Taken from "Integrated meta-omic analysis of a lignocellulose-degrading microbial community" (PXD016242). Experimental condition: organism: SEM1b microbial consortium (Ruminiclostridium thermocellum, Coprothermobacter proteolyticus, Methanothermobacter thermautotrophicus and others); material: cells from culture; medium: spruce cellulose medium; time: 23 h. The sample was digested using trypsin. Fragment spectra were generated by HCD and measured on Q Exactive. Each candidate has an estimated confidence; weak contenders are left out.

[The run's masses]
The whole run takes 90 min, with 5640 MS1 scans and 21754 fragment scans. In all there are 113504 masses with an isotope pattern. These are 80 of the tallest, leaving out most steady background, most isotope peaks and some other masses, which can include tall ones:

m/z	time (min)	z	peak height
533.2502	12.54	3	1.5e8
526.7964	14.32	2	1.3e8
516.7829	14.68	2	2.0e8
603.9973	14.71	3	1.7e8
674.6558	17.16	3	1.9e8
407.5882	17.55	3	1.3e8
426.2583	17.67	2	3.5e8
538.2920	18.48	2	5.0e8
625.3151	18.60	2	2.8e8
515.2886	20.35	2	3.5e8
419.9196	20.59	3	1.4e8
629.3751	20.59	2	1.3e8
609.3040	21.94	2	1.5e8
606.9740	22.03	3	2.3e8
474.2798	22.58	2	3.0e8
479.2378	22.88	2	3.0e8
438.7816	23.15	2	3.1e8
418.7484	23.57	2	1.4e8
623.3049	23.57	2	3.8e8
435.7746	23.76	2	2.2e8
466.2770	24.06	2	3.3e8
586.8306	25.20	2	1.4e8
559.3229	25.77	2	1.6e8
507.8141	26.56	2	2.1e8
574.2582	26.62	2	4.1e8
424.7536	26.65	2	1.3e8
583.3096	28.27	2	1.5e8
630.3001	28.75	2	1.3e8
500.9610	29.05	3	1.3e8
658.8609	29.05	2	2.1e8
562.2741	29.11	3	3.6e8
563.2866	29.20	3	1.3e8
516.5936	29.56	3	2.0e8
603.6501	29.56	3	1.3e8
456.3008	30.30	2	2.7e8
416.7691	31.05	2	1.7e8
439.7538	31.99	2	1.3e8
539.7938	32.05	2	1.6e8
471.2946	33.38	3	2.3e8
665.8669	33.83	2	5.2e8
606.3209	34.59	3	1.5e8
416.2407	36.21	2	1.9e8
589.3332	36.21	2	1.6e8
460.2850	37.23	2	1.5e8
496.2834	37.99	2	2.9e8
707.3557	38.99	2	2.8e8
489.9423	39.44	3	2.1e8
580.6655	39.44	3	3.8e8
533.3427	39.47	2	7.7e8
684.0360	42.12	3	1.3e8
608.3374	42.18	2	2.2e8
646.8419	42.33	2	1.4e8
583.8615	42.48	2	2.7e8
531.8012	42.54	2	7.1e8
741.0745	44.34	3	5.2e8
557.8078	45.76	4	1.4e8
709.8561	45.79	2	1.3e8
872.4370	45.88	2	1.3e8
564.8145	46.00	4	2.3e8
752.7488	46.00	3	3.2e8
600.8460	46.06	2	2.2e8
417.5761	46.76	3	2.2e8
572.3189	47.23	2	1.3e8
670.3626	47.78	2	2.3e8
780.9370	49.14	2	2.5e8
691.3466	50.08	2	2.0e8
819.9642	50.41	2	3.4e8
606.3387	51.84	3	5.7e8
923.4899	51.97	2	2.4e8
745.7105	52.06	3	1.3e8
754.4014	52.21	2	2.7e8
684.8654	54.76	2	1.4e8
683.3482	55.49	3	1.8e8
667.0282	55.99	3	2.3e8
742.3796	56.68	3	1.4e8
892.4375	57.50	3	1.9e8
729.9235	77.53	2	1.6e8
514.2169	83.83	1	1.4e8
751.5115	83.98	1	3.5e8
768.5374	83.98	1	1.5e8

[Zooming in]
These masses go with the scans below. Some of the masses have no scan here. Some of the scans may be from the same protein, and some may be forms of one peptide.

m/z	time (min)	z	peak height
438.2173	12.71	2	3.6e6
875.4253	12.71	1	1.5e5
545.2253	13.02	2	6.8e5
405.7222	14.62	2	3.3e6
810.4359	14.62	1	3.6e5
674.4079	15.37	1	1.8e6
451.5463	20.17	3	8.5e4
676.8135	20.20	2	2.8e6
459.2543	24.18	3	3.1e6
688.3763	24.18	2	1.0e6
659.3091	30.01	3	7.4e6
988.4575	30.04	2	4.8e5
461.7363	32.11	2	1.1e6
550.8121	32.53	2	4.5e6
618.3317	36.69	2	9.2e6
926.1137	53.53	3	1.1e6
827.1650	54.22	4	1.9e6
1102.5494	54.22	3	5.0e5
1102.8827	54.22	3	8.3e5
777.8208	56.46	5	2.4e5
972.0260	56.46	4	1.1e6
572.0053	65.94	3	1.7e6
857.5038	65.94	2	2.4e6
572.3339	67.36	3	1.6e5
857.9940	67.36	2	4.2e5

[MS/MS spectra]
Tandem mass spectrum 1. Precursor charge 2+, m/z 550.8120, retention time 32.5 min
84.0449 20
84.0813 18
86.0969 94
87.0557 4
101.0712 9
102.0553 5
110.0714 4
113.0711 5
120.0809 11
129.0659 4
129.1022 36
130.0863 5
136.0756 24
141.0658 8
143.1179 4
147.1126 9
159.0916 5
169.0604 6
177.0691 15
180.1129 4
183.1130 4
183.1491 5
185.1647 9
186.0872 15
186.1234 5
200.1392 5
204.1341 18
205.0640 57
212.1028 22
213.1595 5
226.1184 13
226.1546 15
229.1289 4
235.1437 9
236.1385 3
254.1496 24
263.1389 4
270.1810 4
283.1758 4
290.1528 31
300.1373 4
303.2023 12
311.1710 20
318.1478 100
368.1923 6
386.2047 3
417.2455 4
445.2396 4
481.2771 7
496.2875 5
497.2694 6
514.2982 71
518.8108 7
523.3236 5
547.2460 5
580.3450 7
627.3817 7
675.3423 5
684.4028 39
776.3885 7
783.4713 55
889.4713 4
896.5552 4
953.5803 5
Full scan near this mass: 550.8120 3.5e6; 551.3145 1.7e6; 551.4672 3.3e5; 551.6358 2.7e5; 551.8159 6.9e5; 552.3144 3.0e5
Matches: {"M[Oxidation]GIVGLPNVGK": 0.99}
From: Ribosome-binding ATPase YchF (ychF, A3DDT2, Acetivibrio thermocellus)
Ion assignments:
84.0449 20 n/a
84.0813 18 imm K-NH3
86.0969 94 imm L/I
87.0557 4 imm N
101.0712 9 n/a
102.0553 5 n/a
110.0714 4 n/a
113.0711 5 n/a
120.0809 11 n/a
129.0659 4 n/a
129.1022 36 y1-H2O
130.0863 5 y1-NH3
136.0756 24 n/a
141.0658 8 b2-CH4SO
143.1179 4 n/a
147.1126 9 y1
159.0916 5 n/a
169.0604 6 n/a
177.0691 15 a2
180.1129 4 n/a
183.1130 4 n/a
183.1491 5 n/a
185.1647 9 internal IV-CO
186.0872 15 n/a
186.1234 5 y2-H2O
200.1392 5 n/a
204.1341 18 y2
205.0640 57 b2
212.1028 22 internal PN
213.1595 5 internal IV
226.1184 13 n/a
226.1546 15 n/a
229.1289 4 n/a
235.1437 9 n/a
236.1385 3 n/a
254.1496 24 b3-CH4SO
263.1389 4 n/a
270.1810 4 internal GIV
283.1758 4 n/a
290.1528 31 a3
300.1373 4 b3-H2O
303.2023 12 y3
311.1710 20 internal PNV
318.1478 100 b3
368.1923 6 internal PNVG
386.2047 3 n/a
417.2455 4 y4
445.2396 4 n/a
481.2771 7 n/a
496.2875 5 n/a
497.2694 6 y5-NH3
514.2982 71 y5
518.8108 7 parent-CH4SO²⁺
523.3236 5 b6-CH4SO
547.2460 5 n/a
580.3450 7 n/a
627.3817 7 y6
675.3423 5 n/a
684.4028 39 y7
776.3885 7 n/a
783.4713 55 y8
889.4713 4 n/a
896.5552 4 y9
953.5803 5 y10

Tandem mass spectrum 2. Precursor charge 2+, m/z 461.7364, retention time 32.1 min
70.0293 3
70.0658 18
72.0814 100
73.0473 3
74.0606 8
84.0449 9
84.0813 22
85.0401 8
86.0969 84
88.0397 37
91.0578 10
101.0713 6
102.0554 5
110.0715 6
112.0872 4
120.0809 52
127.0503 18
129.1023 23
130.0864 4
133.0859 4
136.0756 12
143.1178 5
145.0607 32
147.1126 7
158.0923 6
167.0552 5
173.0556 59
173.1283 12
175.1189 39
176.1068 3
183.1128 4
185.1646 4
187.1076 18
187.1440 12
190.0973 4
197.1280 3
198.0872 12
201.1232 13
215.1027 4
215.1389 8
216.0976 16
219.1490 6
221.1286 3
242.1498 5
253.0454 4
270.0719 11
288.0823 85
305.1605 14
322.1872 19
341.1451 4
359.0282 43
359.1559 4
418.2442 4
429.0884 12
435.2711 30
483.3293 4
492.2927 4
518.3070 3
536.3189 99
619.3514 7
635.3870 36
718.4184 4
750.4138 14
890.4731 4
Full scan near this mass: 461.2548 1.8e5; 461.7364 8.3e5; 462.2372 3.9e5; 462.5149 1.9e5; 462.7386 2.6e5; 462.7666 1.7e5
Matches: {"DGDVTLFR": 0.99}
From: Ribosome-binding ATPase YchF (ychF, A3DDT2, Acetivibrio thermocellus)
Ion assignments:
70.0293 3 n/a
70.0658 18 n/a
72.0814 100 imm V
73.0473 3 n/a
74.0606 8 imm T
84.0449 9 n/a
84.0813 22 n/a
85.0401 8 n/a
86.0969 84 imm L/I
88.0397 37 a1
91.0578 10 n/a
101.0713 6 n/a
102.0554 5 n/a
110.0715 6 n/a
112.0872 4 imm R-NH3
120.0809 52 imm F
127.0503 18 n/a
129.1023 23 n/a
130.0864 4 n/a
133.0859 4 n/a
136.0756 12 n/a
143.1178 5 n/a
145.0607 32 a2
147.1126 7 n/a
158.0923 6 y1-NH3
167.0552 5 n/a
173.0556 59 b2
173.1283 12 internal VT-CO
175.1189 39 y1
176.1068 3 n/a
183.1128 4 internal VT-H2O
185.1646 4 n/a
187.1076 18 internal DV-CO
187.1440 12 internal TL-CO
190.0973 4 n/a
197.1280 3 internal TL-H2O
198.0872 12 n/a
201.1232 13 internal VT
215.1027 4 internal DV
215.1389 8 internal TL
216.0976 16 n/a
219.1490 6 n/a
221.1286 3 n/a
242.1498 5 n/a
253.0454 4 n/a
270.0719 11 b3-H2O
288.0823 85 b3
305.1605 14 y2-NH3
322.1872 19 y2
341.1451 4 n/a
359.0282 43 n/a
359.1559 4 n/a
418.2442 4 y3-NH3
429.0884 12 n/a
435.2711 30 y3
483.3293 4 n/a
492.2927 4 n/a
518.3070 3 y4-H2O
536.3189 99 y4
619.3514 7 n/a
635.3870 36 y5
718.4184 4 n/a
750.4138 14 y6
890.4731 4 n/a

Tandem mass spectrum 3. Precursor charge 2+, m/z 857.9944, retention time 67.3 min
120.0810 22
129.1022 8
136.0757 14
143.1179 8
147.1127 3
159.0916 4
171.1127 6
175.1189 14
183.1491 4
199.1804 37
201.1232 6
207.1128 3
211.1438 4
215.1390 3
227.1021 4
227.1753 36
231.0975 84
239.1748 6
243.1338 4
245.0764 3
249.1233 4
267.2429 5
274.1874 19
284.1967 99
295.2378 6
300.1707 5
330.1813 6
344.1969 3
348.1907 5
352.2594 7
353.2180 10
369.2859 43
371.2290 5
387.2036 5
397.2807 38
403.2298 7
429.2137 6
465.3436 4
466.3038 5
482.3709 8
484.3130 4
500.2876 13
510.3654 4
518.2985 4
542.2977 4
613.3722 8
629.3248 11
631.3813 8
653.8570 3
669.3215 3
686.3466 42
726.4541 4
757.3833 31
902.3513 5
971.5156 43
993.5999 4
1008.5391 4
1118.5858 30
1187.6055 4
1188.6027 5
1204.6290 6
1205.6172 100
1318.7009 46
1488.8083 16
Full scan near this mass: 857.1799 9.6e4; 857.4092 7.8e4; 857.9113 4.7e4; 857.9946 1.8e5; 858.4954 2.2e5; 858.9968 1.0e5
Matches: {"LLGLISFLTAGPQ[Deamidated]EVR": 0.98}
From: Ribosome-binding ATPase YchF (ychF, A3DDT2, Acetivibrio thermocellus)
Ion assignments:
120.0810 22 imm F
129.1022 8 n/a
136.0757 14 n/a
143.1179 8 internal LG-CO
147.1127 3 n/a
159.0916 4 n/a
171.1127 6 internal LG
175.1189 14 y1
183.1491 4 n/a
199.1804 37 a2
201.1232 6 internal IS
207.1128 3 n/a
211.1438 4 n/a
215.1390 3 internal LT
227.1021 4 internal PQ[Deamidated]
227.1753 36 b2
231.0975 84 n/a
239.1748 6 n/a
243.1338 4 n/a
245.0764 3 n/a
249.1233 4 n/a
267.2429 5 n/a
274.1874 19 y2
284.1967 99 b3
295.2378 6 n/a
300.1707 5 n/a
330.1813 6 internal ISF-H2O
344.1969 3 n/a
348.1907 5 internal ISF
352.2594 7 n/a
353.2180 10 n/a
369.2859 43 a4
371.2290 5 internal GLIS
387.2036 5 n/a
397.2807 38 b4
403.2298 7 y3
429.2137 6 n/a
465.3436 4 n/a
466.3038 5 n/a
482.3709 8 a5
484.3130 4 n/a
500.2876 13 n/a
510.3654 4 b5
518.2985 4 n/a
542.2977 4 n/a
613.3722 8 n/a
629.3248 11 y5
631.3813 8 n/a
653.8570 3 n/a
669.3215 3 y6-NH3
686.3466 42 y6
726.4541 4 b7-H2O
757.3833 31 y7
902.3513 5 n/a
971.5156 43 y9
993.5999 4 n/a
1008.5391 4 n/a
1118.5858 30 y10
1187.6055 4 y11-H2O
1188.6027 5 y11-H2O 13C
1204.6290 6 n/a
1205.6172 100 y11
1318.7009 46 y12
1488.8083 16 y14

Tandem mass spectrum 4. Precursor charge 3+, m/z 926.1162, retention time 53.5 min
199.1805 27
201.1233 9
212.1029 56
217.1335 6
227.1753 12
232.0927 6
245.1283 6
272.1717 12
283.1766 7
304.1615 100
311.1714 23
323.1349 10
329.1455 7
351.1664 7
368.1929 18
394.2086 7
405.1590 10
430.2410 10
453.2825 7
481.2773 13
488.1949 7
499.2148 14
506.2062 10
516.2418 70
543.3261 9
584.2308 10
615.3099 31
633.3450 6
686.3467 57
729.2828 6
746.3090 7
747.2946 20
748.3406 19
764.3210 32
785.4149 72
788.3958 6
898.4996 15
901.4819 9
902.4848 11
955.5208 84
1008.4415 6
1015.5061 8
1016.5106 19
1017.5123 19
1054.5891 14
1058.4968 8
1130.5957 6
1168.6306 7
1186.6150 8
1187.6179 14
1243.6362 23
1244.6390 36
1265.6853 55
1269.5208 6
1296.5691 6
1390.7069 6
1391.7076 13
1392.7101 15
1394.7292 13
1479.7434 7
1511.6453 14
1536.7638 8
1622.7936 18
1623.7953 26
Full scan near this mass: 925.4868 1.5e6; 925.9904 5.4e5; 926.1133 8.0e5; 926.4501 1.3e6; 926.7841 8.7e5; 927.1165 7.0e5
Matches: {"AGAESANYPFC[Carbamidomethyl]TIEPNVGIVAVPDER": 0.99}
From: Ribosome-binding ATPase YchF (ychF, A3DDT2, Acetivibrio thermocellus)
Ion assignments:
199.1805 27 n/a
201.1233 9 n/a
212.1029 56 internal PN
217.1335 6 internal PF-CO
227.1753 12 n/a
232.0927 6 n/a
245.1283 6 internal PF
272.1717 12 n/a
283.1766 7 n/a
304.1615 100 y2
311.1714 23 internal PNV
323.1349 10 n/a
329.1455 7 b4
351.1664 7 n/a
368.1929 18 internal PNVG
394.2086 7 n/a
405.1590 10 internal PFC[Carbamidomethyl]
430.2410 10 n/a
453.2825 7 n/a
481.2773 13 internal PNVGI
488.1949 7 n/a
499.2148 14 y4-NH3
506.2062 10 internal PFC[Carbamidomethyl]T
516.2418 70 y4
543.3261 9 n/a
584.2308 10 b7-NH3
615.3099 31 y5
633.3450 6 y12²⁺
686.3467 57 y6
729.2828 6 n/a
746.3090 7 b8-H2O
747.2946 20 b8-NH3
748.3406 19 n/a
764.3210 32 b8
785.4149 72 y7
788.3958 6 n/a
898.4996 15 y8
901.4819 9 n/a
902.4848 11 n/a
955.5208 84 y9
1008.4415 6 b10
1015.5061 8 n/a
1016.5106 19 n/a
1017.5123 19 n/a
1054.5891 14 y10
1058.4968 8 n/a
1130.5957 6 n/a
1168.6306 7 y11
1186.6150 8 n/a
1187.6179 14 n/a
1243.6362 23 n/a
1244.6390 36 n/a
1265.6853 55 y12
1269.5208 6 b12
1296.5691 6 n/a
1390.7069 6 n/a
1391.7076 13 n/a
1392.7101 15 n/a
1394.7292 13 y13
1479.7434 7 n/a
1511.6453 14 b14
1536.7638 8 n/a
1622.7936 18 n/a
1623.7953 26 n/a

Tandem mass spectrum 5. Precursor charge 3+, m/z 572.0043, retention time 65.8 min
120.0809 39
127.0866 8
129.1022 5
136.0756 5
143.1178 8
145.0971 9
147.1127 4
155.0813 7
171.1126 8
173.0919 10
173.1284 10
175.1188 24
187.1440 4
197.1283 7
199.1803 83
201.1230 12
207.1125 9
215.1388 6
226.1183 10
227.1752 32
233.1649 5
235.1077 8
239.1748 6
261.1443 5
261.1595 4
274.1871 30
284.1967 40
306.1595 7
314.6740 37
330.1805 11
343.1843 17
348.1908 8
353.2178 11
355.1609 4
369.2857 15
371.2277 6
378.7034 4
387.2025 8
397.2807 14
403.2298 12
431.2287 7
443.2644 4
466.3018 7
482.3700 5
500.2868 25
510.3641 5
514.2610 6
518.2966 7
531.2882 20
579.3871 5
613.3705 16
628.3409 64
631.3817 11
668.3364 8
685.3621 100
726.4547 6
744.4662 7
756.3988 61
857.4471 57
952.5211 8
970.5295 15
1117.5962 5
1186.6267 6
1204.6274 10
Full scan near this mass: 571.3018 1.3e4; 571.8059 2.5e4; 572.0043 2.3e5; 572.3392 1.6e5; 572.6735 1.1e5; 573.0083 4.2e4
Compared with scan 3, this peptide measures about 0.98 Da lighter. Recurring here: scan 3's b2, b3, b4, b5, y1, y2 and y3. Moved by the same mass: that scan's y5 to 628.3409, y6 to 685.3621, y7 to 756.3988, y9 to 970.5295, y10 to 1117.5962.
Matches: {"LLGLISFLTAGPQEVR": 0.99}
From: Ribosome-binding ATPase YchF (ychF, A3DDT2, Acetivibrio thermocellus)
Ion assignments:
120.0809 39 imm F
127.0866 8 internal GP-CO
129.1022 5 n/a
136.0756 5 n/a
143.1178 8 internal LG-CO
145.0971 9 internal TA-CO
147.1127 4 n/a
155.0813 7 internal GP
171.1126 8 internal LG
173.0919 10 internal TA
173.1284 10 internal IS-CO
175.1188 24 y1
187.1440 4 internal LT-CO
197.1283 7 internal LT-H2O
199.1803 83 a2
201.1230 12 internal IS
207.1125 9 internal SF-CO
215.1388 6 internal LT
226.1183 10 internal PQ
227.1752 32 b2
233.1649 5 internal FL-CO
235.1077 8 internal SF
239.1748 6 n/a
261.1443 5 n/a
261.1595 4 internal FL
274.1871 30 y2
284.1967 40 b3
306.1595 7 y5-NH3²⁺
314.6740 37 y5²⁺
330.1805 11 internal ISF-H2O
343.1843 17 y6²⁺
348.1908 8 internal ISF
353.2178 11 n/a
355.1609 4 internal PQE
369.2857 15 a4
371.2277 6 internal GLIS
378.7034 4 y7²⁺
387.2025 8 n/a
397.2807 14 b4
403.2298 12 y3
431.2287 7 n/a
443.2644 4 n/a
466.3018 7 n/a
482.3700 5 a5
500.2868 25 n/a
510.3641 5 b5
514.2610 6 y4-NH3
518.2966 7 n/a
531.2882 20 y4
579.3871 5 b6-H2O
613.3705 16 n/a
628.3409 64 y5
631.3817 11 n/a
668.3364 8 y6-NH3
685.3621 100 y6
726.4547 6 b7-H2O
744.4662 7 b7
756.3988 61 y7
857.4471 57 y8
952.5211 8 y9-H2O
970.5295 15 y9
1117.5962 5 y10
1186.6267 6 y11-H2O
1204.6274 10 y11

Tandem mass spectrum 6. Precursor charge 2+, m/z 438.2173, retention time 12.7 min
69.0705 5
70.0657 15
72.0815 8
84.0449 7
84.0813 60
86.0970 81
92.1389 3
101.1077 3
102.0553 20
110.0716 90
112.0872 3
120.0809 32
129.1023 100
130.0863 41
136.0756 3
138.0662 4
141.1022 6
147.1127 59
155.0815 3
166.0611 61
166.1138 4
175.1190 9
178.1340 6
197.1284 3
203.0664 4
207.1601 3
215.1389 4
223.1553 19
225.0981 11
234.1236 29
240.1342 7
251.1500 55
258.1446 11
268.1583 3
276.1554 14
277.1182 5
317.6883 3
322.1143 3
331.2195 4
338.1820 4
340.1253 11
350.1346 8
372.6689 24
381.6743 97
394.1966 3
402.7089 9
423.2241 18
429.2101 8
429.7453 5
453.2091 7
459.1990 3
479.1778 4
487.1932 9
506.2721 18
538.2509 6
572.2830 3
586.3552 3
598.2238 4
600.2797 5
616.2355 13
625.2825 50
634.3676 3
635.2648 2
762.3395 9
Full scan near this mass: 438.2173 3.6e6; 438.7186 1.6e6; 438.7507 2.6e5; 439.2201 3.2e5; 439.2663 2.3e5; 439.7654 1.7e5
Matches: {"IHSDFEK": 0.99}
From: Ribosome-binding ATPase YchF (ychF, A3DDT2, Acetivibrio thermocellus)
Ion assignments:
69.0705 5 n/a
70.0657 15 n/a
72.0815 8 n/a
84.0449 7 imm E-H2O
84.0813 60 imm K-NH3
86.0970 81 imm L/I
92.1389 3 n/a
101.1077 3 imm K
102.0553 20 imm E
110.0716 90 imm H
112.0872 3 n/a
120.0809 32 imm F
129.1023 100 y1-H2O
130.0863 41 y1-NH3
136.0756 3 n/a
138.0662 4 n/a
141.1022 6 n/a
147.1127 59 y1
155.0815 3 n/a
166.0611 61 n/a
166.1138 4 n/a
175.1190 9 n/a
178.1340 6 n/a
197.1284 3 n/a
203.0664 4 internal SD
207.1601 3 n/a
215.1389 4 n/a
223.1553 19 a2
225.0981 11 internal HS
234.1236 29 n/a
240.1342 7 n/a
251.1500 55 b2
258.1446 11 y2-H2O
268.1583 3 n/a
276.1554 14 y2
277.1182 5 internal FE
317.6883 3 n/a
322.1143 3 internal HSD-H2O
331.2195 4 n/a
338.1820 4 b3
340.1253 11 internal HSD
350.1346 8 internal SDF
372.6689 24 y6-H2O²⁺
381.6743 97 y6²⁺
394.1966 3 n/a
402.7089 9 n/a
423.2241 18 y3
429.2101 8 parent-H2O²⁺
429.7453 5 n/a
453.2091 7 b4
459.1990 3 n/a
479.1778 4 internal SDFE
487.1932 9 internal HSDF
506.2721 18 n/a
538.2509 6 y4
572.2830 3 a5
586.3552 3 n/a
598.2238 4 n/a
600.2797 5 b5
616.2355 13 n/a
625.2825 50 y5
634.3676 3 n/a
635.2648 2 n/a
762.3395 9 y6

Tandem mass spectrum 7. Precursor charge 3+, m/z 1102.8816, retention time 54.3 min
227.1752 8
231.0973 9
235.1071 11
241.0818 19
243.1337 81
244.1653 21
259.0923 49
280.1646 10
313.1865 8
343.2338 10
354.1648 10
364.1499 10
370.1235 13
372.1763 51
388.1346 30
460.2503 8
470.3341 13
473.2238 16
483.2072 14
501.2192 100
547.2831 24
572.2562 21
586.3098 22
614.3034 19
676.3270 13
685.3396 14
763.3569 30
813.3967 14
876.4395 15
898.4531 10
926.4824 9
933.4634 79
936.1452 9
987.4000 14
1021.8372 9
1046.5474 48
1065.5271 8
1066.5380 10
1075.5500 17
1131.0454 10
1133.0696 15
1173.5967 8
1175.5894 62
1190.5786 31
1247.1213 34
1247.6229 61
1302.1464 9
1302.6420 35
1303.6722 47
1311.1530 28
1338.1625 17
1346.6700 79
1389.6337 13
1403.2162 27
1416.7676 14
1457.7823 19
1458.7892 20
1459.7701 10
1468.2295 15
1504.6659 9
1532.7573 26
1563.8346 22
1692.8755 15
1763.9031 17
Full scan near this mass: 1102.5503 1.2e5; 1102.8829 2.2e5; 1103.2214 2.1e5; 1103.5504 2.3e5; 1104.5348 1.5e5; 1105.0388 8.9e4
Matches: {"IEEEIAQLDDEEKAEFLKELGLSESGLDR at M+1": 0.99}
From: Ribosome-binding ATPase YchF (ychF, A3DDT2, Acetivibrio thermocellus)
Ion assignments:
227.1752 8 n/a
231.0973 9 internal EE-CO
235.1071 11 n/a
241.0818 19 internal EE-H2O
243.1337 81 b2
244.1653 21 n/a
259.0923 49 internal EE
280.1646 10 n/a
313.1865 8 internal IAQ
343.2338 10 n/a
354.1648 10 b3-H2O
364.1499 10 n/a
370.1235 13 internal EEE-H2O
372.1763 51 b3
388.1346 30 internal EEE
460.2503 8 y4
470.3341 13 n/a
473.2238 16 a4
483.2072 14 b4-H2O
501.2192 100 b4
547.2831 24 y5
572.2562 21 n/a
586.3098 22 a5
614.3034 19 b5
676.3270 13 y6
685.3396 14 b6
763.3569 30 y7
813.3967 14 b7
876.4395 15 y8
898.4531 10 n/a
926.4824 9 b8
933.4634 79 y9
936.1452 9 n/a
987.4000 14 n/a
1021.8372 9 y27³⁺
1046.5474 48 y10
1065.5271 8 n/a
1066.5380 10 y19-H2O²⁺
1075.5500 17 y19²⁺
1131.0454 10 n/a
1133.0696 15 y20²⁺
1173.5967 8 n/a
1175.5894 62 y11
1190.5786 31 y21²⁺
1247.1213 34 y22²⁺
1247.6229 61 y22²⁺ 13C
1302.1464 9 y23-H2O²⁺
1302.6420 35 y23-NH3²⁺
1303.6722 47 n/a
1311.1530 28 y23²⁺
1338.1625 17 y24-NH3²⁺
1346.6700 79 y24²⁺
1389.6337 13 n/a
1403.2162 27 y25²⁺
1416.7676 14 y13
1457.7823 19 n/a
1458.7892 20 n/a
1459.7701 10 n/a
1468.2295 15 n/a
1504.6659 9 n/a
1532.7573 26 n/a
1563.8346 22 y14
1692.8755 15 y15
1763.9031 17 y16

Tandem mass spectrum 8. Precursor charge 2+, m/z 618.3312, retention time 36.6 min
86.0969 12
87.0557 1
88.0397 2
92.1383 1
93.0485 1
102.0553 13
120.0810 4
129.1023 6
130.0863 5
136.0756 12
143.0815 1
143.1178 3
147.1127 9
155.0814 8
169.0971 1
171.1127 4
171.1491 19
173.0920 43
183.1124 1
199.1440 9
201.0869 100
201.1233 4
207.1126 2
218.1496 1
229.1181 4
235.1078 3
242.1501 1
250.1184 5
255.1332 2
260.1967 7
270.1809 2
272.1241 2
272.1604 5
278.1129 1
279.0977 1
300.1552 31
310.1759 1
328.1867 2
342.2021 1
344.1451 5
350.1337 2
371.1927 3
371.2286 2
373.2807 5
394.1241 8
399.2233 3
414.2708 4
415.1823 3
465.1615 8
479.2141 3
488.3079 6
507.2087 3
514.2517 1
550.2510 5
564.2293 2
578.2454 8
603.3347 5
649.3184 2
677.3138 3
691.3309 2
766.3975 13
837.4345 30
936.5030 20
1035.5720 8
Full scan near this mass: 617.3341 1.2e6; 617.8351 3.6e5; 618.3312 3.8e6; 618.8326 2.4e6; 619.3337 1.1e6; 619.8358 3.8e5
Matches: {"AEVVAYDDLIK": 0.99}
From: Ribosome-binding ATPase YchF (ychF, A3DDT2, Acetivibrio thermocellus)
Ion assignments:
86.0969 12 imm L/I
87.0557 1 n/a
88.0397 2 imm D
92.1383 1 n/a
93.0485 1 n/a
102.0553 13 imm E
120.0810 4 n/a
129.1023 6 y1-H2O
130.0863 5 y1-NH3
136.0756 12 imm Y
143.0815 1 n/a
143.1178 3 internal VA-CO
147.1127 9 y1
155.0814 8 n/a
169.0971 1 n/a
171.1127 4 internal VA
171.1491 19 internal VV-CO
173.0920 43 a2
183.1124 1 n/a
199.1440 9 internal VV
201.0869 100 b2
201.1233 4 internal EV-CO
207.1126 2 internal AY-CO
218.1496 1 n/a
229.1181 4 internal EV
235.1078 3 internal AY
242.1501 1 n/a
250.1184 5 n/a
255.1332 2 n/a
260.1967 7 y2
270.1809 2 internal VVA
272.1241 2 n/a
272.1604 5 a3
278.1129 1 n/a
279.0977 1 internal YD
300.1552 31 b3
310.1759 1 internal EVV-H2O
328.1867 2 internal EVV
342.2021 1 internal DLI
344.1451 5 internal DDL
350.1337 2 internal AYD
371.1927 3 n/a
371.2286 2 a4
373.2807 5 y3
394.1241 8 internal YDD
399.2233 3 b4
414.2708 4 n/a
415.1823 3 n/a
465.1615 8 internal AYDD
479.2141 3 n/a
488.3079 6 y4
507.2087 3 internal YDDL
514.2517 1 n/a
550.2510 5 n/a
564.2293 2 n/a
578.2454 8 n/a
603.3347 5 y5
649.3184 2 n/a
677.3138 3 n/a
691.3309 2 n/a
766.3975 13 y6
837.4345 30 y7
936.5030 20 y8
1035.5720 8 y9

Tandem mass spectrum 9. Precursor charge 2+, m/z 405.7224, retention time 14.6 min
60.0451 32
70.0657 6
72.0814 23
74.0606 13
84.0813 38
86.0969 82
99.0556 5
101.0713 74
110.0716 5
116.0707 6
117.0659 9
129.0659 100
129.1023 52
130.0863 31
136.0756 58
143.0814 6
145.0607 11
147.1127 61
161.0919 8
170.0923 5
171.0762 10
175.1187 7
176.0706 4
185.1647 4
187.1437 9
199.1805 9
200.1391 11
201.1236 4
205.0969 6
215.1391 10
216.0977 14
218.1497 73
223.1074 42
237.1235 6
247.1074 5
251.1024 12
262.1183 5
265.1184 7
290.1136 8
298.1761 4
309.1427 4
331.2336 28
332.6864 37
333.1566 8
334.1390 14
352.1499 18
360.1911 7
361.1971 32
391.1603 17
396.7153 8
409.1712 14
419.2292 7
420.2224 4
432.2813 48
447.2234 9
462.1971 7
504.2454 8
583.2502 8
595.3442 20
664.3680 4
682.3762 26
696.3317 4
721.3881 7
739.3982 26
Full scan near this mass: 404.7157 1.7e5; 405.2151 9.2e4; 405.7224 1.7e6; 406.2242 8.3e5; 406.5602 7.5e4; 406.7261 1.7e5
Matches: {"AGSYTIAK": 0.99}
From: Ribosome-binding ATPase YchF (ychF, A3DDT2, Acetivibrio thermocellus)
Ion assignments:
60.0451 32 imm S
70.0657 6 n/a
72.0814 23 n/a
74.0606 13 imm T
84.0813 38 imm K-NH3
86.0969 82 imm L/I
99.0556 5 n/a
101.0713 74 a2
110.0716 5 n/a
116.0707 6 n/a
117.0659 9 internal GS-CO
129.0659 100 b2
129.1023 52 y1-H2O
130.0863 31 y1-NH3
136.0756 58 imm Y
143.0814 6 n/a
145.0607 11 internal GS
147.1127 61 y1
161.0919 8 n/a
170.0923 5 n/a
171.0762 10 n/a
175.1187 7 n/a
176.0706 4 n/a
185.1647 4 n/a
187.1437 9 internal TI-CO
199.1805 9 n/a
200.1391 11 y2-H2O
201.1236 4 y2-NH3
205.0969 6 n/a
215.1391 10 internal TI
216.0977 14 b3
218.1497 73 y2
223.1074 42 internal SY-CO
237.1235 6 internal YT-CO
247.1074 5 internal YT-H2O
251.1024 12 internal SY
262.1183 5 n/a
265.1184 7 internal YT
290.1136 8 n/a
298.1761 4 y5²⁺
309.1427 4 n/a
331.2336 28 y3
332.6864 37 y6-H2O²⁺
333.1566 8 n/a
334.1390 14 internal SYT-H2O
352.1499 18 internal SYT
360.1911 7 n/a
361.1971 32 y7-H2O²⁺
391.1603 17 n/a
396.7153 8 parent-H2O²⁺
409.1712 14 internal GSYT
419.2292 7 n/a
420.2224 4 n/a
432.2813 48 y4
447.2234 9 n/a
462.1971 7 b5-H2O
504.2454 8 n/a
583.2502 8 n/a
595.3442 20 y5
664.3680 4 y6-H2O
682.3762 26 y6
696.3317 4 n/a
721.3881 7 y7-H2O
739.3982 26 y7

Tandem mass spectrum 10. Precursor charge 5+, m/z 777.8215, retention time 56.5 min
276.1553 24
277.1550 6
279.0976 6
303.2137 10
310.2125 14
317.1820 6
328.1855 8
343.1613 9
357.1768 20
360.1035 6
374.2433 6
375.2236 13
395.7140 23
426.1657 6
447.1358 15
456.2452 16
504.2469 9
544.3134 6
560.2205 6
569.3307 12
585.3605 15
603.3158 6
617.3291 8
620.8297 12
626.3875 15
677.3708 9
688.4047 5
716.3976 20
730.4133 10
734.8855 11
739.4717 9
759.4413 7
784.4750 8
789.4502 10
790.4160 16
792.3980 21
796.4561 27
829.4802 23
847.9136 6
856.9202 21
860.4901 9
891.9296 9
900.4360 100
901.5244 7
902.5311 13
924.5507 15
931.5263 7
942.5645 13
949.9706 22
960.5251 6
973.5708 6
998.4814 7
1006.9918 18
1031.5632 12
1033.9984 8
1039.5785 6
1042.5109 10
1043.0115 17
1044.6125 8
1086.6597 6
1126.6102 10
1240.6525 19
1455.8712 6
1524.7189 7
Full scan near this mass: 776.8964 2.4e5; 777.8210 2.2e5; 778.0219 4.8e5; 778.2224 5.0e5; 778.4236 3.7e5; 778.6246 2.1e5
Matches: {"IVDQLFLLTSKPVLYAANVSEDDINSDKPNPLVEK": 0.99}
From: Ribosome-binding ATPase YchF (ychF, A3DDT2, Acetivibrio thermocellus)
Ion assignments:
276.1553 24 y2
277.1550 6 internal LY
279.0976 6 n/a
303.2137 10 n/a
310.2125 14 internal PVL
317.1820 6 internal TSK
328.1855 8 b3
343.1613 9 internal VDQ
357.1768 20 internal DQL
360.1035 6 internal EDD
374.2433 6 internal LFL
375.2236 13 y3
395.7140 23 n/a
426.1657 6 n/a
447.1358 15 internal SEDD
456.2452 16 b4
504.2469 9 internal DQLF
544.3134 6 internal PVLYA
560.2205 6 n/a
569.3307 12 b5
585.3605 15 y5
603.3158 6 n/a
617.3291 8 n/a
620.8297 12 y11²⁺
626.3875 15 n/a
677.3708 9 y12²⁺
688.4047 5 a6
716.3976 20 b6
730.4133 10 n/a
734.8855 11 y13²⁺
739.4717 9 n/a
759.4413 7 n/a
784.4750 8 b14²⁺
789.4502 10 n/a
790.4160 16 n/a
792.3980 21 y14²⁺
796.4561 27 y7
829.4802 23 b7
847.9136 6 y15-H2O²⁺
856.9202 21 y15²⁺
860.4901 9 n/a
891.9296 9 y16-NH3²⁺
900.4360 100 y16²⁺
901.5244 7 b16²⁺
902.5311 13 n/a
924.5507 15 y8
931.5263 7 n/a
942.5645 13 b8
949.9706 22 y17²⁺
960.5251 6 n/a
973.5708 6 n/a
998.4814 7 y18-NH3²⁺
1006.9918 18 y18²⁺
1031.5632 12 n/a
1033.9984 8 y19-NH3²⁺
1039.5785 6 y9
1042.5109 10 y19²⁺
1043.0115 17 y19²⁺ 13C
1044.6125 8 n/a
1086.6597 6 n/a
1126.6102 10 y10
1240.6525 19 y11
1455.8712 6 n/a
1524.7189 7 n/a

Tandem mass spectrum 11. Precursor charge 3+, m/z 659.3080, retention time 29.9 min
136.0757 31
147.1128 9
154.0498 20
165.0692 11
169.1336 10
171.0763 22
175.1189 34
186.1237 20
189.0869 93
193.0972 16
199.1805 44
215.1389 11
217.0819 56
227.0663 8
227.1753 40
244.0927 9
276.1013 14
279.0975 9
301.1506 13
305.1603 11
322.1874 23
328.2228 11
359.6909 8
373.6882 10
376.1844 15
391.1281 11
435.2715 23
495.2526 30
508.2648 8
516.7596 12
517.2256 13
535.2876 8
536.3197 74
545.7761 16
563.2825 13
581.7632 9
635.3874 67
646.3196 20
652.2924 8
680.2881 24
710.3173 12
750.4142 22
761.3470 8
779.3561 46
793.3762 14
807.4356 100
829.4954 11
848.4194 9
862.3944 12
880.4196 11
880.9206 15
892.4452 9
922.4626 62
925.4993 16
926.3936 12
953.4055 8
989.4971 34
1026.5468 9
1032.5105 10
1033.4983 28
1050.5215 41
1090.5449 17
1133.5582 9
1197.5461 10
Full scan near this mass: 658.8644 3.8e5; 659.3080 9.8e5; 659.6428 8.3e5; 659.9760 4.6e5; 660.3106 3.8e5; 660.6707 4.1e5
Relative to scan 2, this peptide measures about 1053.44 Da heavier. Recurring here: that scan's y1, y2, y3, y4, y5 and y6.
Matches: {"SEGKDYVM[Oxidation]QDGDVTLFR": 0.99}
From: Ribosome-binding ATPase YchF (ychF, A3DDT2, Acetivibrio thermocellus)
Ion assignments:
136.0757 31 imm Y
147.1128 9 n/a
154.0498 20 n/a
165.0692 11 n/a
169.1336 10 n/a
171.0763 22 n/a
175.1189 34 y1
186.1237 20 internal GK
189.0869 93 a2
193.0972 16 n/a
199.1805 44 n/a
215.1389 11 internal TL
217.0819 56 b2
227.0663 8 n/a
227.1753 40 n/a
244.0927 9 internal QD
276.1013 14 internal M[Oxidation]Q
279.0975 9 internal DY
301.1506 13 internal GKD
305.1603 11 y2-NH3
322.1874 23 y2
328.2228 11 n/a
359.6909 8 n/a
373.6882 10 n/a
376.1844 15 n/a
391.1281 11 internal M[Oxidation]QD
435.2715 23 y3
495.2526 30 n/a
508.2648 8 n/a
516.7596 12 y9-H2O²⁺
517.2256 13 b5
535.2876 8 n/a
536.3197 74 y4
545.7761 16 n/a
563.2825 13 n/a
581.7632 9 n/a
635.3874 67 y5
646.3196 20 n/a
652.2924 8 a6
680.2881 24 b6
710.3173 12 n/a
750.4142 22 y6
761.3470 8 b7-H2O
779.3561 46 b7
793.3762 14 n/a
807.4356 100 y7
829.4954 11 n/a
848.4194 9 y15-CH4SO²⁺
862.3944 12 b8-CH4SO
880.4196 11 y15²⁺
880.9206 15 y15²⁺ 13C
892.4452 9 n/a
922.4626 62 y8
925.4993 16 n/a
926.3936 12 b8
953.4055 8 n/a
989.4971 34 n/a
1026.5468 9 n/a
1032.5105 10 y9-H2O
1033.4983 28 y9-NH3
1050.5215 41 y9
1090.5449 17 n/a
1133.5582 9 y10-CH4SO
1197.5461 10 y10

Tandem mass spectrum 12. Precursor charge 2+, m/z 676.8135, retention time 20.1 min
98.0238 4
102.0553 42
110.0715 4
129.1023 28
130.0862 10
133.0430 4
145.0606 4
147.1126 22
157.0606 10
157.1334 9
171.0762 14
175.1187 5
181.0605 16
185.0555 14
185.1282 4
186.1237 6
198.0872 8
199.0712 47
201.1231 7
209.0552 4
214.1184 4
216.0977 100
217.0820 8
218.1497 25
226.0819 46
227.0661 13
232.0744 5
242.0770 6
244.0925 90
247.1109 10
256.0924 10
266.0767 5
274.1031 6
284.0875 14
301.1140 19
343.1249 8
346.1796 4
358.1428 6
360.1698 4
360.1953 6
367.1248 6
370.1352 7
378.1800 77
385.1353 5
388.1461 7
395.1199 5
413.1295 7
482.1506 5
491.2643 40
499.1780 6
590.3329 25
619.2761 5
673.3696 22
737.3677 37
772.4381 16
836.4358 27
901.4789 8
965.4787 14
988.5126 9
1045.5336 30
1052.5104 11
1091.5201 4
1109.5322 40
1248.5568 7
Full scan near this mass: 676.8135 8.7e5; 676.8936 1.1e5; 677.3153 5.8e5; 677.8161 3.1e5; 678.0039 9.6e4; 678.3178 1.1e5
Matches: {"NEGSEVM[Oxidation]VIC[Carbamidomethyl]AK": 0.99}
From: Ribosome-binding ATPase YchF (ychF, A3DDT2, Acetivibrio thermocellus)
Ion assignments:
98.0238 4 n/a
102.0553 42 imm E
110.0715 4 n/a
129.1023 28 y1-H2O
130.0862 10 y1-NH3
133.0430 4 imm C(cam)
145.0606 4 internal GS
147.1126 22 y1
157.0606 10 n/a
157.1334 9 n/a
171.0762 14 n/a
175.1187 5 n/a
181.0605 16 n/a
185.0555 14 n/a
185.1282 4 n/a
186.1237 6 n/a
198.0872 8 n/a
199.0712 47 internal SE-H2O
201.1231 7 y2-NH3
209.0552 4 n/a
214.1184 4 n/a
216.0977 100 a2
217.0820 8 internal SE
218.1497 25 y2
226.0819 46 b2-H2O
227.0661 13 b2-NH3
232.0744 5 internal C[Carbamidomethyl]A
242.0770 6 n/a
244.0925 90 b2
247.1109 10 internal VM[Oxidation]
256.0924 10 internal EGS-H2O
266.0767 5 n/a
274.1031 6 internal EGS
284.0875 14 b3-NH3
301.1140 19 b3
343.1249 8 n/a
346.1796 4 internal VM[Oxidation]V
358.1428 6 n/a
360.1698 4 y3-H2O
360.1953 6 internal M[Oxidation]VI
367.1248 6 n/a
370.1352 7 b4-H2O
378.1800 77 y3
385.1353 5 n/a
388.1461 7 b4
395.1199 5 n/a
413.1295 7 n/a
482.1506 5 n/a
491.2643 40 y4
499.1780 6 b5-H2O
590.3329 25 y5
619.2761 5 n/a
673.3696 22 y6-CH4SO
737.3677 37 y6
772.4381 16 y7-CH4SO
836.4358 27 y7
901.4789 8 y8-CH4SO
965.4787 14 y8
988.5126 9 y9-CH4SO
1045.5336 30 y10-CH4SO
1052.5104 11 y9
1091.5201 4 y10-H2O
1109.5322 40 y10
1248.5568 7 n/a

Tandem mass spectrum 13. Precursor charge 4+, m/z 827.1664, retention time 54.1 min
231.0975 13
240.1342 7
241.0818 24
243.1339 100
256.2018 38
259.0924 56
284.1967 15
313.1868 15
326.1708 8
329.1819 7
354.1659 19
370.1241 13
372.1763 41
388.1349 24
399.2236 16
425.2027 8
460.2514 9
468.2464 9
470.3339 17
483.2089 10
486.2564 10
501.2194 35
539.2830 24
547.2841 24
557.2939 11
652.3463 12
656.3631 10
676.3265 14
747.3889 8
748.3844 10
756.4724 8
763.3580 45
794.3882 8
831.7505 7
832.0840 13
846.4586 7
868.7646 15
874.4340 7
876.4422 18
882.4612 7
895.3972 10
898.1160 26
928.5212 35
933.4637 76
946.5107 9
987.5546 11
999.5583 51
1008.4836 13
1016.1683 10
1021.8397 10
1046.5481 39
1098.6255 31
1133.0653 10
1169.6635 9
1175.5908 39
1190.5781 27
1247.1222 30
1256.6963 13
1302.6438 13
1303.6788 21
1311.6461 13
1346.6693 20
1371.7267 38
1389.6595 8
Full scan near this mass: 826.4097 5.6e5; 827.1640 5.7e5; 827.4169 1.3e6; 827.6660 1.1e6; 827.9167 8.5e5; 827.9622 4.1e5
Matches: {"IEEEIAQLDDEEKAEFLKELGLSESGLDR": 0.99}
From: Ribosome-binding ATPase YchF (ychF, A3DDT2, Acetivibrio thermocellus)
Ion assignments:
231.0975 13 internal EE-CO
240.1342 7 n/a
241.0818 24 internal EE-H2O
243.1339 100 b2
256.2018 38 n/a
259.0924 56 internal EE
284.1967 15 internal LGL
313.1868 15 internal IAQ
326.1708 8 n/a
329.1819 7 internal EKA
354.1659 19 b3-H2O
370.1241 13 internal EEE-H2O
372.1763 41 b3
388.1349 24 internal EEE
399.2236 16 n/a
425.2027 8 n/a
460.2514 9 y4
468.2464 9 n/a
470.3339 17 n/a
483.2089 10 b4-H2O
486.2564 10 n/a
501.2194 35 b4
539.2830 24 n/a
547.2841 24 y5
557.2939 11 n/a
652.3463 12 y12²⁺
656.3631 10 n/a
676.3265 14 y6
747.3889 8 n/a
748.3844 10 n/a
756.4724 8 n/a
763.3580 45 y7
794.3882 8 n/a
831.7505 7 y22³⁺
832.0840 13 y22³⁺ 13C
846.4586 7 n/a
868.7646 15 n/a
874.4340 7 y23³⁺
876.4422 18 y8
882.4612 7 y16²⁺
895.3972 10 n/a
898.1160 26 y24³⁺
928.5212 35 n/a
933.4637 76 y9
946.5107 9 y17²⁺
987.5546 11 n/a
999.5583 51 n/a
1008.4836 13 n/a
1016.1683 10 n/a
1021.8397 10 y27³⁺
1046.5481 39 y10
1098.6255 31 n/a
1133.0653 10 y20²⁺
1169.6635 9 n/a
1175.5908 39 y11
1190.5781 27 y21²⁺
1247.1222 30 y22²⁺
1256.6963 13 n/a
1302.6438 13 y23-NH3²⁺
1303.6788 21 y12
1311.6461 13 n/a
1346.6693 20 y24²⁺
1371.7267 38 n/a
1389.6595 8 n/a

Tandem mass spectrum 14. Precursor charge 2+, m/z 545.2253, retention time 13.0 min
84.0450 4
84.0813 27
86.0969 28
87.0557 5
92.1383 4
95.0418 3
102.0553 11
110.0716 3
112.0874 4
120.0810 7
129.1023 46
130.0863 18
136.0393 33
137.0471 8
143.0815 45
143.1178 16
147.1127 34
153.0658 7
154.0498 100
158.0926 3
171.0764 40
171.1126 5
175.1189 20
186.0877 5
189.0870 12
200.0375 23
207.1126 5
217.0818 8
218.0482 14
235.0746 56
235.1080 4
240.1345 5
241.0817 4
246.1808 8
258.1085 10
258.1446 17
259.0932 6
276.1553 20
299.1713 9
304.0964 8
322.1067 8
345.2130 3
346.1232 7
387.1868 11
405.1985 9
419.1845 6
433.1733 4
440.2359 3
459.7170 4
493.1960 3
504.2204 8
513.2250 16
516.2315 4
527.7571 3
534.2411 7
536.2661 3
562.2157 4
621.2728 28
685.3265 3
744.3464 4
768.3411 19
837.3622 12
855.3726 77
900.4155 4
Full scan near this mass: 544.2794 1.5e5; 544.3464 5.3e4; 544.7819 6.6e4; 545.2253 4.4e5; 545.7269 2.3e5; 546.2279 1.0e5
Matches: {"SM[Oxidation]SFSEEEK": 0.99}
From: Ribosome-binding ATPase YchF (ychF, A3DDT2, Acetivibrio thermocellus)
Ion assignments:
84.0450 4 imm E-H2O
84.0813 27 imm K-NH3
86.0969 28 n/a
87.0557 5 n/a
92.1383 4 n/a
95.0418 3 n/a
102.0553 11 imm E
110.0716 3 n/a
112.0874 4 n/a
120.0810 7 imm F
129.1023 46 y1-H2O
130.0863 18 y1-NH3
136.0393 33 n/a
137.0471 8 n/a
143.0815 45 n/a
143.1178 16 n/a
147.1127 34 y1
153.0658 7 n/a
154.0498 100 n/a
158.0926 3 n/a
171.0764 40 b2-CH4SO
171.1126 5 n/a
175.1189 20 n/a
186.0877 5 n/a
189.0870 12 n/a
200.0375 23 n/a
207.1126 5 n/a
217.0818 8 n/a
218.0482 14 n/a
235.0746 56 b2
235.1080 4 n/a
240.1345 5 n/a
241.0817 4 n/a
246.1808 8 n/a
258.1085 10 b3-CH4SO
258.1446 17 y2-H2O
259.0932 6 n/a
276.1553 20 y2
299.1713 9 n/a
304.0964 8 b3-H2O
322.1067 8 b3
345.2130 3 n/a
346.1232 7 internal SEE
387.1868 11 y3-H2O
405.1985 9 y3
419.1845 6 y7-H2O²⁺
433.1733 4 n/a
440.2359 3 n/a
459.7170 4 n/a
493.1960 3 y8-NH3²⁺
504.2204 8 n/a
513.2250 16 parent-CH4SO²⁺
516.2315 4 y4-H2O
527.7571 3 n/a
534.2411 7 y4
536.2661 3 n/a
562.2157 4 n/a
621.2728 28 y5
685.3265 3 n/a
744.3464 4 n/a
768.3411 19 y6
837.3622 12 y7-H2O
855.3726 77 y7
900.4155 4 n/a

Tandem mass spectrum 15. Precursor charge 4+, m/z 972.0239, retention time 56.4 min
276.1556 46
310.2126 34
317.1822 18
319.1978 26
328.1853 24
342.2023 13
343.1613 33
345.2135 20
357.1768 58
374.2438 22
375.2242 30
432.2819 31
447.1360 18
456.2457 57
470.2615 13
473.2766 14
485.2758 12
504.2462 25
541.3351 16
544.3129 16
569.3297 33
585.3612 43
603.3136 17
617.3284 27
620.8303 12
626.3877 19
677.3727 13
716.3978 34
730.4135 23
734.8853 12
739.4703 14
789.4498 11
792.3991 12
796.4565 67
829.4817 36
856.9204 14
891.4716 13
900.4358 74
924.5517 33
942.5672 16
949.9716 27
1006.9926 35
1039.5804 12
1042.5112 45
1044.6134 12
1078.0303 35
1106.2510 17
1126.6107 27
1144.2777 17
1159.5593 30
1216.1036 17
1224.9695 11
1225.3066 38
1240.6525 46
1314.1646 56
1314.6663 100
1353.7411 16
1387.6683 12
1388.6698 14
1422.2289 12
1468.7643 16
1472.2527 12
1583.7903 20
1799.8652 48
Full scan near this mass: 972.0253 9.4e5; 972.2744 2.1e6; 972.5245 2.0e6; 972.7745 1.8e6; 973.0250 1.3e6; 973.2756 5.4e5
The same neutral mass as scan 10, in a different charge state and at about the same time. Shared peaks include scan 10's y12²⁺, y13²⁺, y14²⁺, y15²⁺, y16²⁺, y17²⁺, y18²⁺ and y19²⁺.
Matches: {"IVDQLFLLTSKPVLYAANVSEDDINSDKPNPLVEK": 0.99}
From: Ribosome-binding ATPase YchF (ychF, A3DDT2, Acetivibrio thermocellus)
Ion assignments:
276.1556 46 y2
310.2126 34 internal PVL
317.1822 18 internal TSK
319.1978 26 n/a
328.1853 24 b3
342.2023 13 internal LVE
343.1613 33 internal VDQ
345.2135 20 n/a
357.1768 58 internal DQL
374.2438 22 internal LFL
375.2242 30 y3
432.2819 31 n/a
447.1360 18 internal SEDD
456.2457 57 b4
470.2615 13 n/a
473.2766 14 internal PVLY
485.2758 12 n/a
504.2462 25 internal DQLF
541.3351 16 a5
544.3129 16 internal PVLYA
569.3297 33 b5
585.3612 43 y5
603.3136 17 n/a
617.3284 27 n/a
620.8303 12 y11²⁺
626.3877 19 n/a
677.3727 13 y12²⁺
716.3978 34 b6
730.4135 23 n/a
734.8853 12 y13²⁺
739.4703 14 n/a
789.4498 11 n/a
792.3991 12 y14²⁺
796.4565 67 y7
829.4817 36 b7
856.9204 14 y15²⁺
891.4716 13 n/a
900.4358 74 y16²⁺
924.5517 33 y8
942.5672 16 b8
949.9716 27 y17²⁺
1006.9926 35 y18²⁺
1039.5804 12 y9
1042.5112 45 y19²⁺
1044.6134 12 n/a
1078.0303 35 y20²⁺
1106.2510 17 y30³⁺
1126.6107 27 y10
1144.2777 17 n/a
1159.5593 30 y21²⁺
1216.1036 17 y22²⁺
1224.9695 11 y33³⁺
1225.3066 38 y33³⁺ 13C
1240.6525 46 y11
1314.1646 56 y24²⁺
1314.6663 100 y24²⁺ 13C
1353.7411 16 y12
1387.6683 12 n/a
1388.6698 14 n/a
1422.2289 12 n/a
1468.7643 16 y13
1472.2527 12 y27²⁺
1583.7903 20 y14
1799.8652 48 y16

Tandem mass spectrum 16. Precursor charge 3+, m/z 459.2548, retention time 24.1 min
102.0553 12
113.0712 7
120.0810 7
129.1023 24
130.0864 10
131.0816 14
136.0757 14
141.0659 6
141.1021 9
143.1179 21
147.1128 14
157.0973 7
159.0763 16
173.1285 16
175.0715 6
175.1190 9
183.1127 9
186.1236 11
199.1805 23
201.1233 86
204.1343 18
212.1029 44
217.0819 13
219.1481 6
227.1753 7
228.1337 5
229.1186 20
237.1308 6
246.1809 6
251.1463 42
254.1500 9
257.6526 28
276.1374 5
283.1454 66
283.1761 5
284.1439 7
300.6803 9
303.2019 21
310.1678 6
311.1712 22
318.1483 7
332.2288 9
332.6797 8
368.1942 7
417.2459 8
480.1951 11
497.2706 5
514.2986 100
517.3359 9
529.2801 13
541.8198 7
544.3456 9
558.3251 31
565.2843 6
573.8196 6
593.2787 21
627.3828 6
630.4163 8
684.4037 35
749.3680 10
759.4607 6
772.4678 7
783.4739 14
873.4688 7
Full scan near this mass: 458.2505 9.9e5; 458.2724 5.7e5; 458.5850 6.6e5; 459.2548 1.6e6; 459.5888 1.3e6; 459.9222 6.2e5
Relative to scan 1, this peptide measures about 275.13 Da heavier. The peaks in common include that scan's y1, y2, y3, y4, y5, y6, y7 and y8. Shifted by that mass: that scan's b2 to 480.1951 (b4 here), b3 to 593.2787 (b5 here).
Matches: {"M[Oxidation]KM[Oxidation]GIVGLPNVGK": 0.99}
From: Ribosome-binding ATPase YchF (ychF, A3DDT2, Acetivibrio thermocellus)
Ion assignments:
102.0553 12 n/a
113.0712 7 n/a
120.0810 7 n/a
129.1023 24 y1-H2O
130.0864 10 y1-NH3
131.0816 14 n/a
136.0757 14 n/a
141.0659 6 n/a
141.1021 9 n/a
143.1179 21 n/a
147.1128 14 y1
157.0973 7 n/a
159.0763 16 n/a
173.1285 16 n/a
175.0715 6 n/a
175.1190 9 n/a
183.1127 9 n/a
186.1236 11 y2-H2O
199.1805 23 n/a
201.1233 86 n/a
204.1343 18 y2
212.1029 44 n/a
217.0819 13 n/a
219.1481 6 n/a
227.1753 7 n/a
228.1337 5 n/a
229.1186 20 n/a
237.1308 6 n/a
246.1809 6 n/a
251.1463 42 n/a
254.1500 9 n/a
257.6526 28 y5²⁺
276.1374 5 b2
283.1454 66 n/a
283.1761 5 n/a
284.1439 7 n/a
300.6803 9 n/a
303.2019 21 y3
310.1678 6 n/a
311.1712 22 internal PNV
318.1483 7 internal M[Oxidation]GI
332.2288 9 n/a
332.6797 8 n/a
368.1942 7 internal PNVG
417.2459 8 y4
480.1951 11 b4
497.2706 5 y5-NH3
514.2986 100 y5
517.3359 9 n/a
529.2801 13 b5-CH4SO
541.8198 7 n/a
544.3456 9 n/a
558.3251 31 n/a
565.2843 6 a5
573.8196 6 n/a
593.2787 21 b5
627.3828 6 y6
630.4163 8 n/a
684.4037 35 y7
749.3680 10 b7
759.4607 6 n/a
772.4678 7 n/a
783.4739 14 y8
873.4688 7 n/a

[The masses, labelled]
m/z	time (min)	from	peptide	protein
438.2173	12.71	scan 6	IHSDFEK	ychF
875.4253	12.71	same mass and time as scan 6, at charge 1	IHSDFEK	ychF
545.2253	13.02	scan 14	SM[Oxidation]SFSEEEK	ychF
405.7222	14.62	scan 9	AGSYTIAK	ychF
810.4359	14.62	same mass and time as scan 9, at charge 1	AGSYTIAK	ychF
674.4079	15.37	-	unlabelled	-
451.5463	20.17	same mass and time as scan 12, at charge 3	NEGSEVM[Oxidation]VIC[Carbamidomethyl]AK	ychF
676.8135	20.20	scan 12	NEGSEVM[Oxidation]VIC[Carbamidomethyl]AK	ychF
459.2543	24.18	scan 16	M[Oxidation]KM[Oxidation]GIVGLPNVGK	ychF
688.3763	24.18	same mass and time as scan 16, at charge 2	M[Oxidation]KM[Oxidation]GIVGLPNVGK	ychF
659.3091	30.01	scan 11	SEGKDYVM[Oxidation]QDGDVTLFR	ychF
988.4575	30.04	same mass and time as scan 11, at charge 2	SEGKDYVM[Oxidation]QDGDVTLFR	ychF
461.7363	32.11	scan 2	DGDVTLFR	ychF
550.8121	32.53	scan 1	M[Oxidation]GIVGLPNVGK	ychF
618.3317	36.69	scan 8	AEVVAYDDLIK	ychF
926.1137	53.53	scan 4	AGAESANYPFC[Carbamidomethyl]TIEPNVGIVAVPDER	ychF
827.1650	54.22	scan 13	IEEEIAQLDDEEKAEFLKELGLSESGLDR	ychF
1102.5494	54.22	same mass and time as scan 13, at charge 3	IEEEIAQLDDEEKAEFLKELGLSESGLDR	ychF
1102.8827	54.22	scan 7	IEEEIAQLDDEEKAEFLKELGLSESGLDR at M+1	ychF
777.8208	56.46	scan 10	IVDQLFLLTSKPVLYAANVSEDDINSDKPNPLVEK	ychF
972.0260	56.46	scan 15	IVDQLFLLTSKPVLYAANVSEDDINSDKPNPLVEK	ychF
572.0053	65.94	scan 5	LLGLISFLTAGPQEVR	ychF
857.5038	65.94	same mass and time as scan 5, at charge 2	LLGLISFLTAGPQEVR	ychF
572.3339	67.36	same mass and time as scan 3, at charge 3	LLGLISFLTAGPQ[Deamidated]EVR	ychF
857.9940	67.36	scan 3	LLGLISFLTAGPQ[Deamidated]EVR	ychF

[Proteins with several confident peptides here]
- Scans 1, 2, 3, 4, 5, 6, 7, 8, 9, 10, 11, 12, 13, 14, 15 and 16: 13 peptides of Ribosome-binding ATPase YchF (ychF, A3DDT2, Acetivibrio thermocellus). These scans cover residues 1-13, 23-48, 178-186, 188-222, 229-269, 277-292, 309-315, 320-338 and 345-361 of its 364 residues.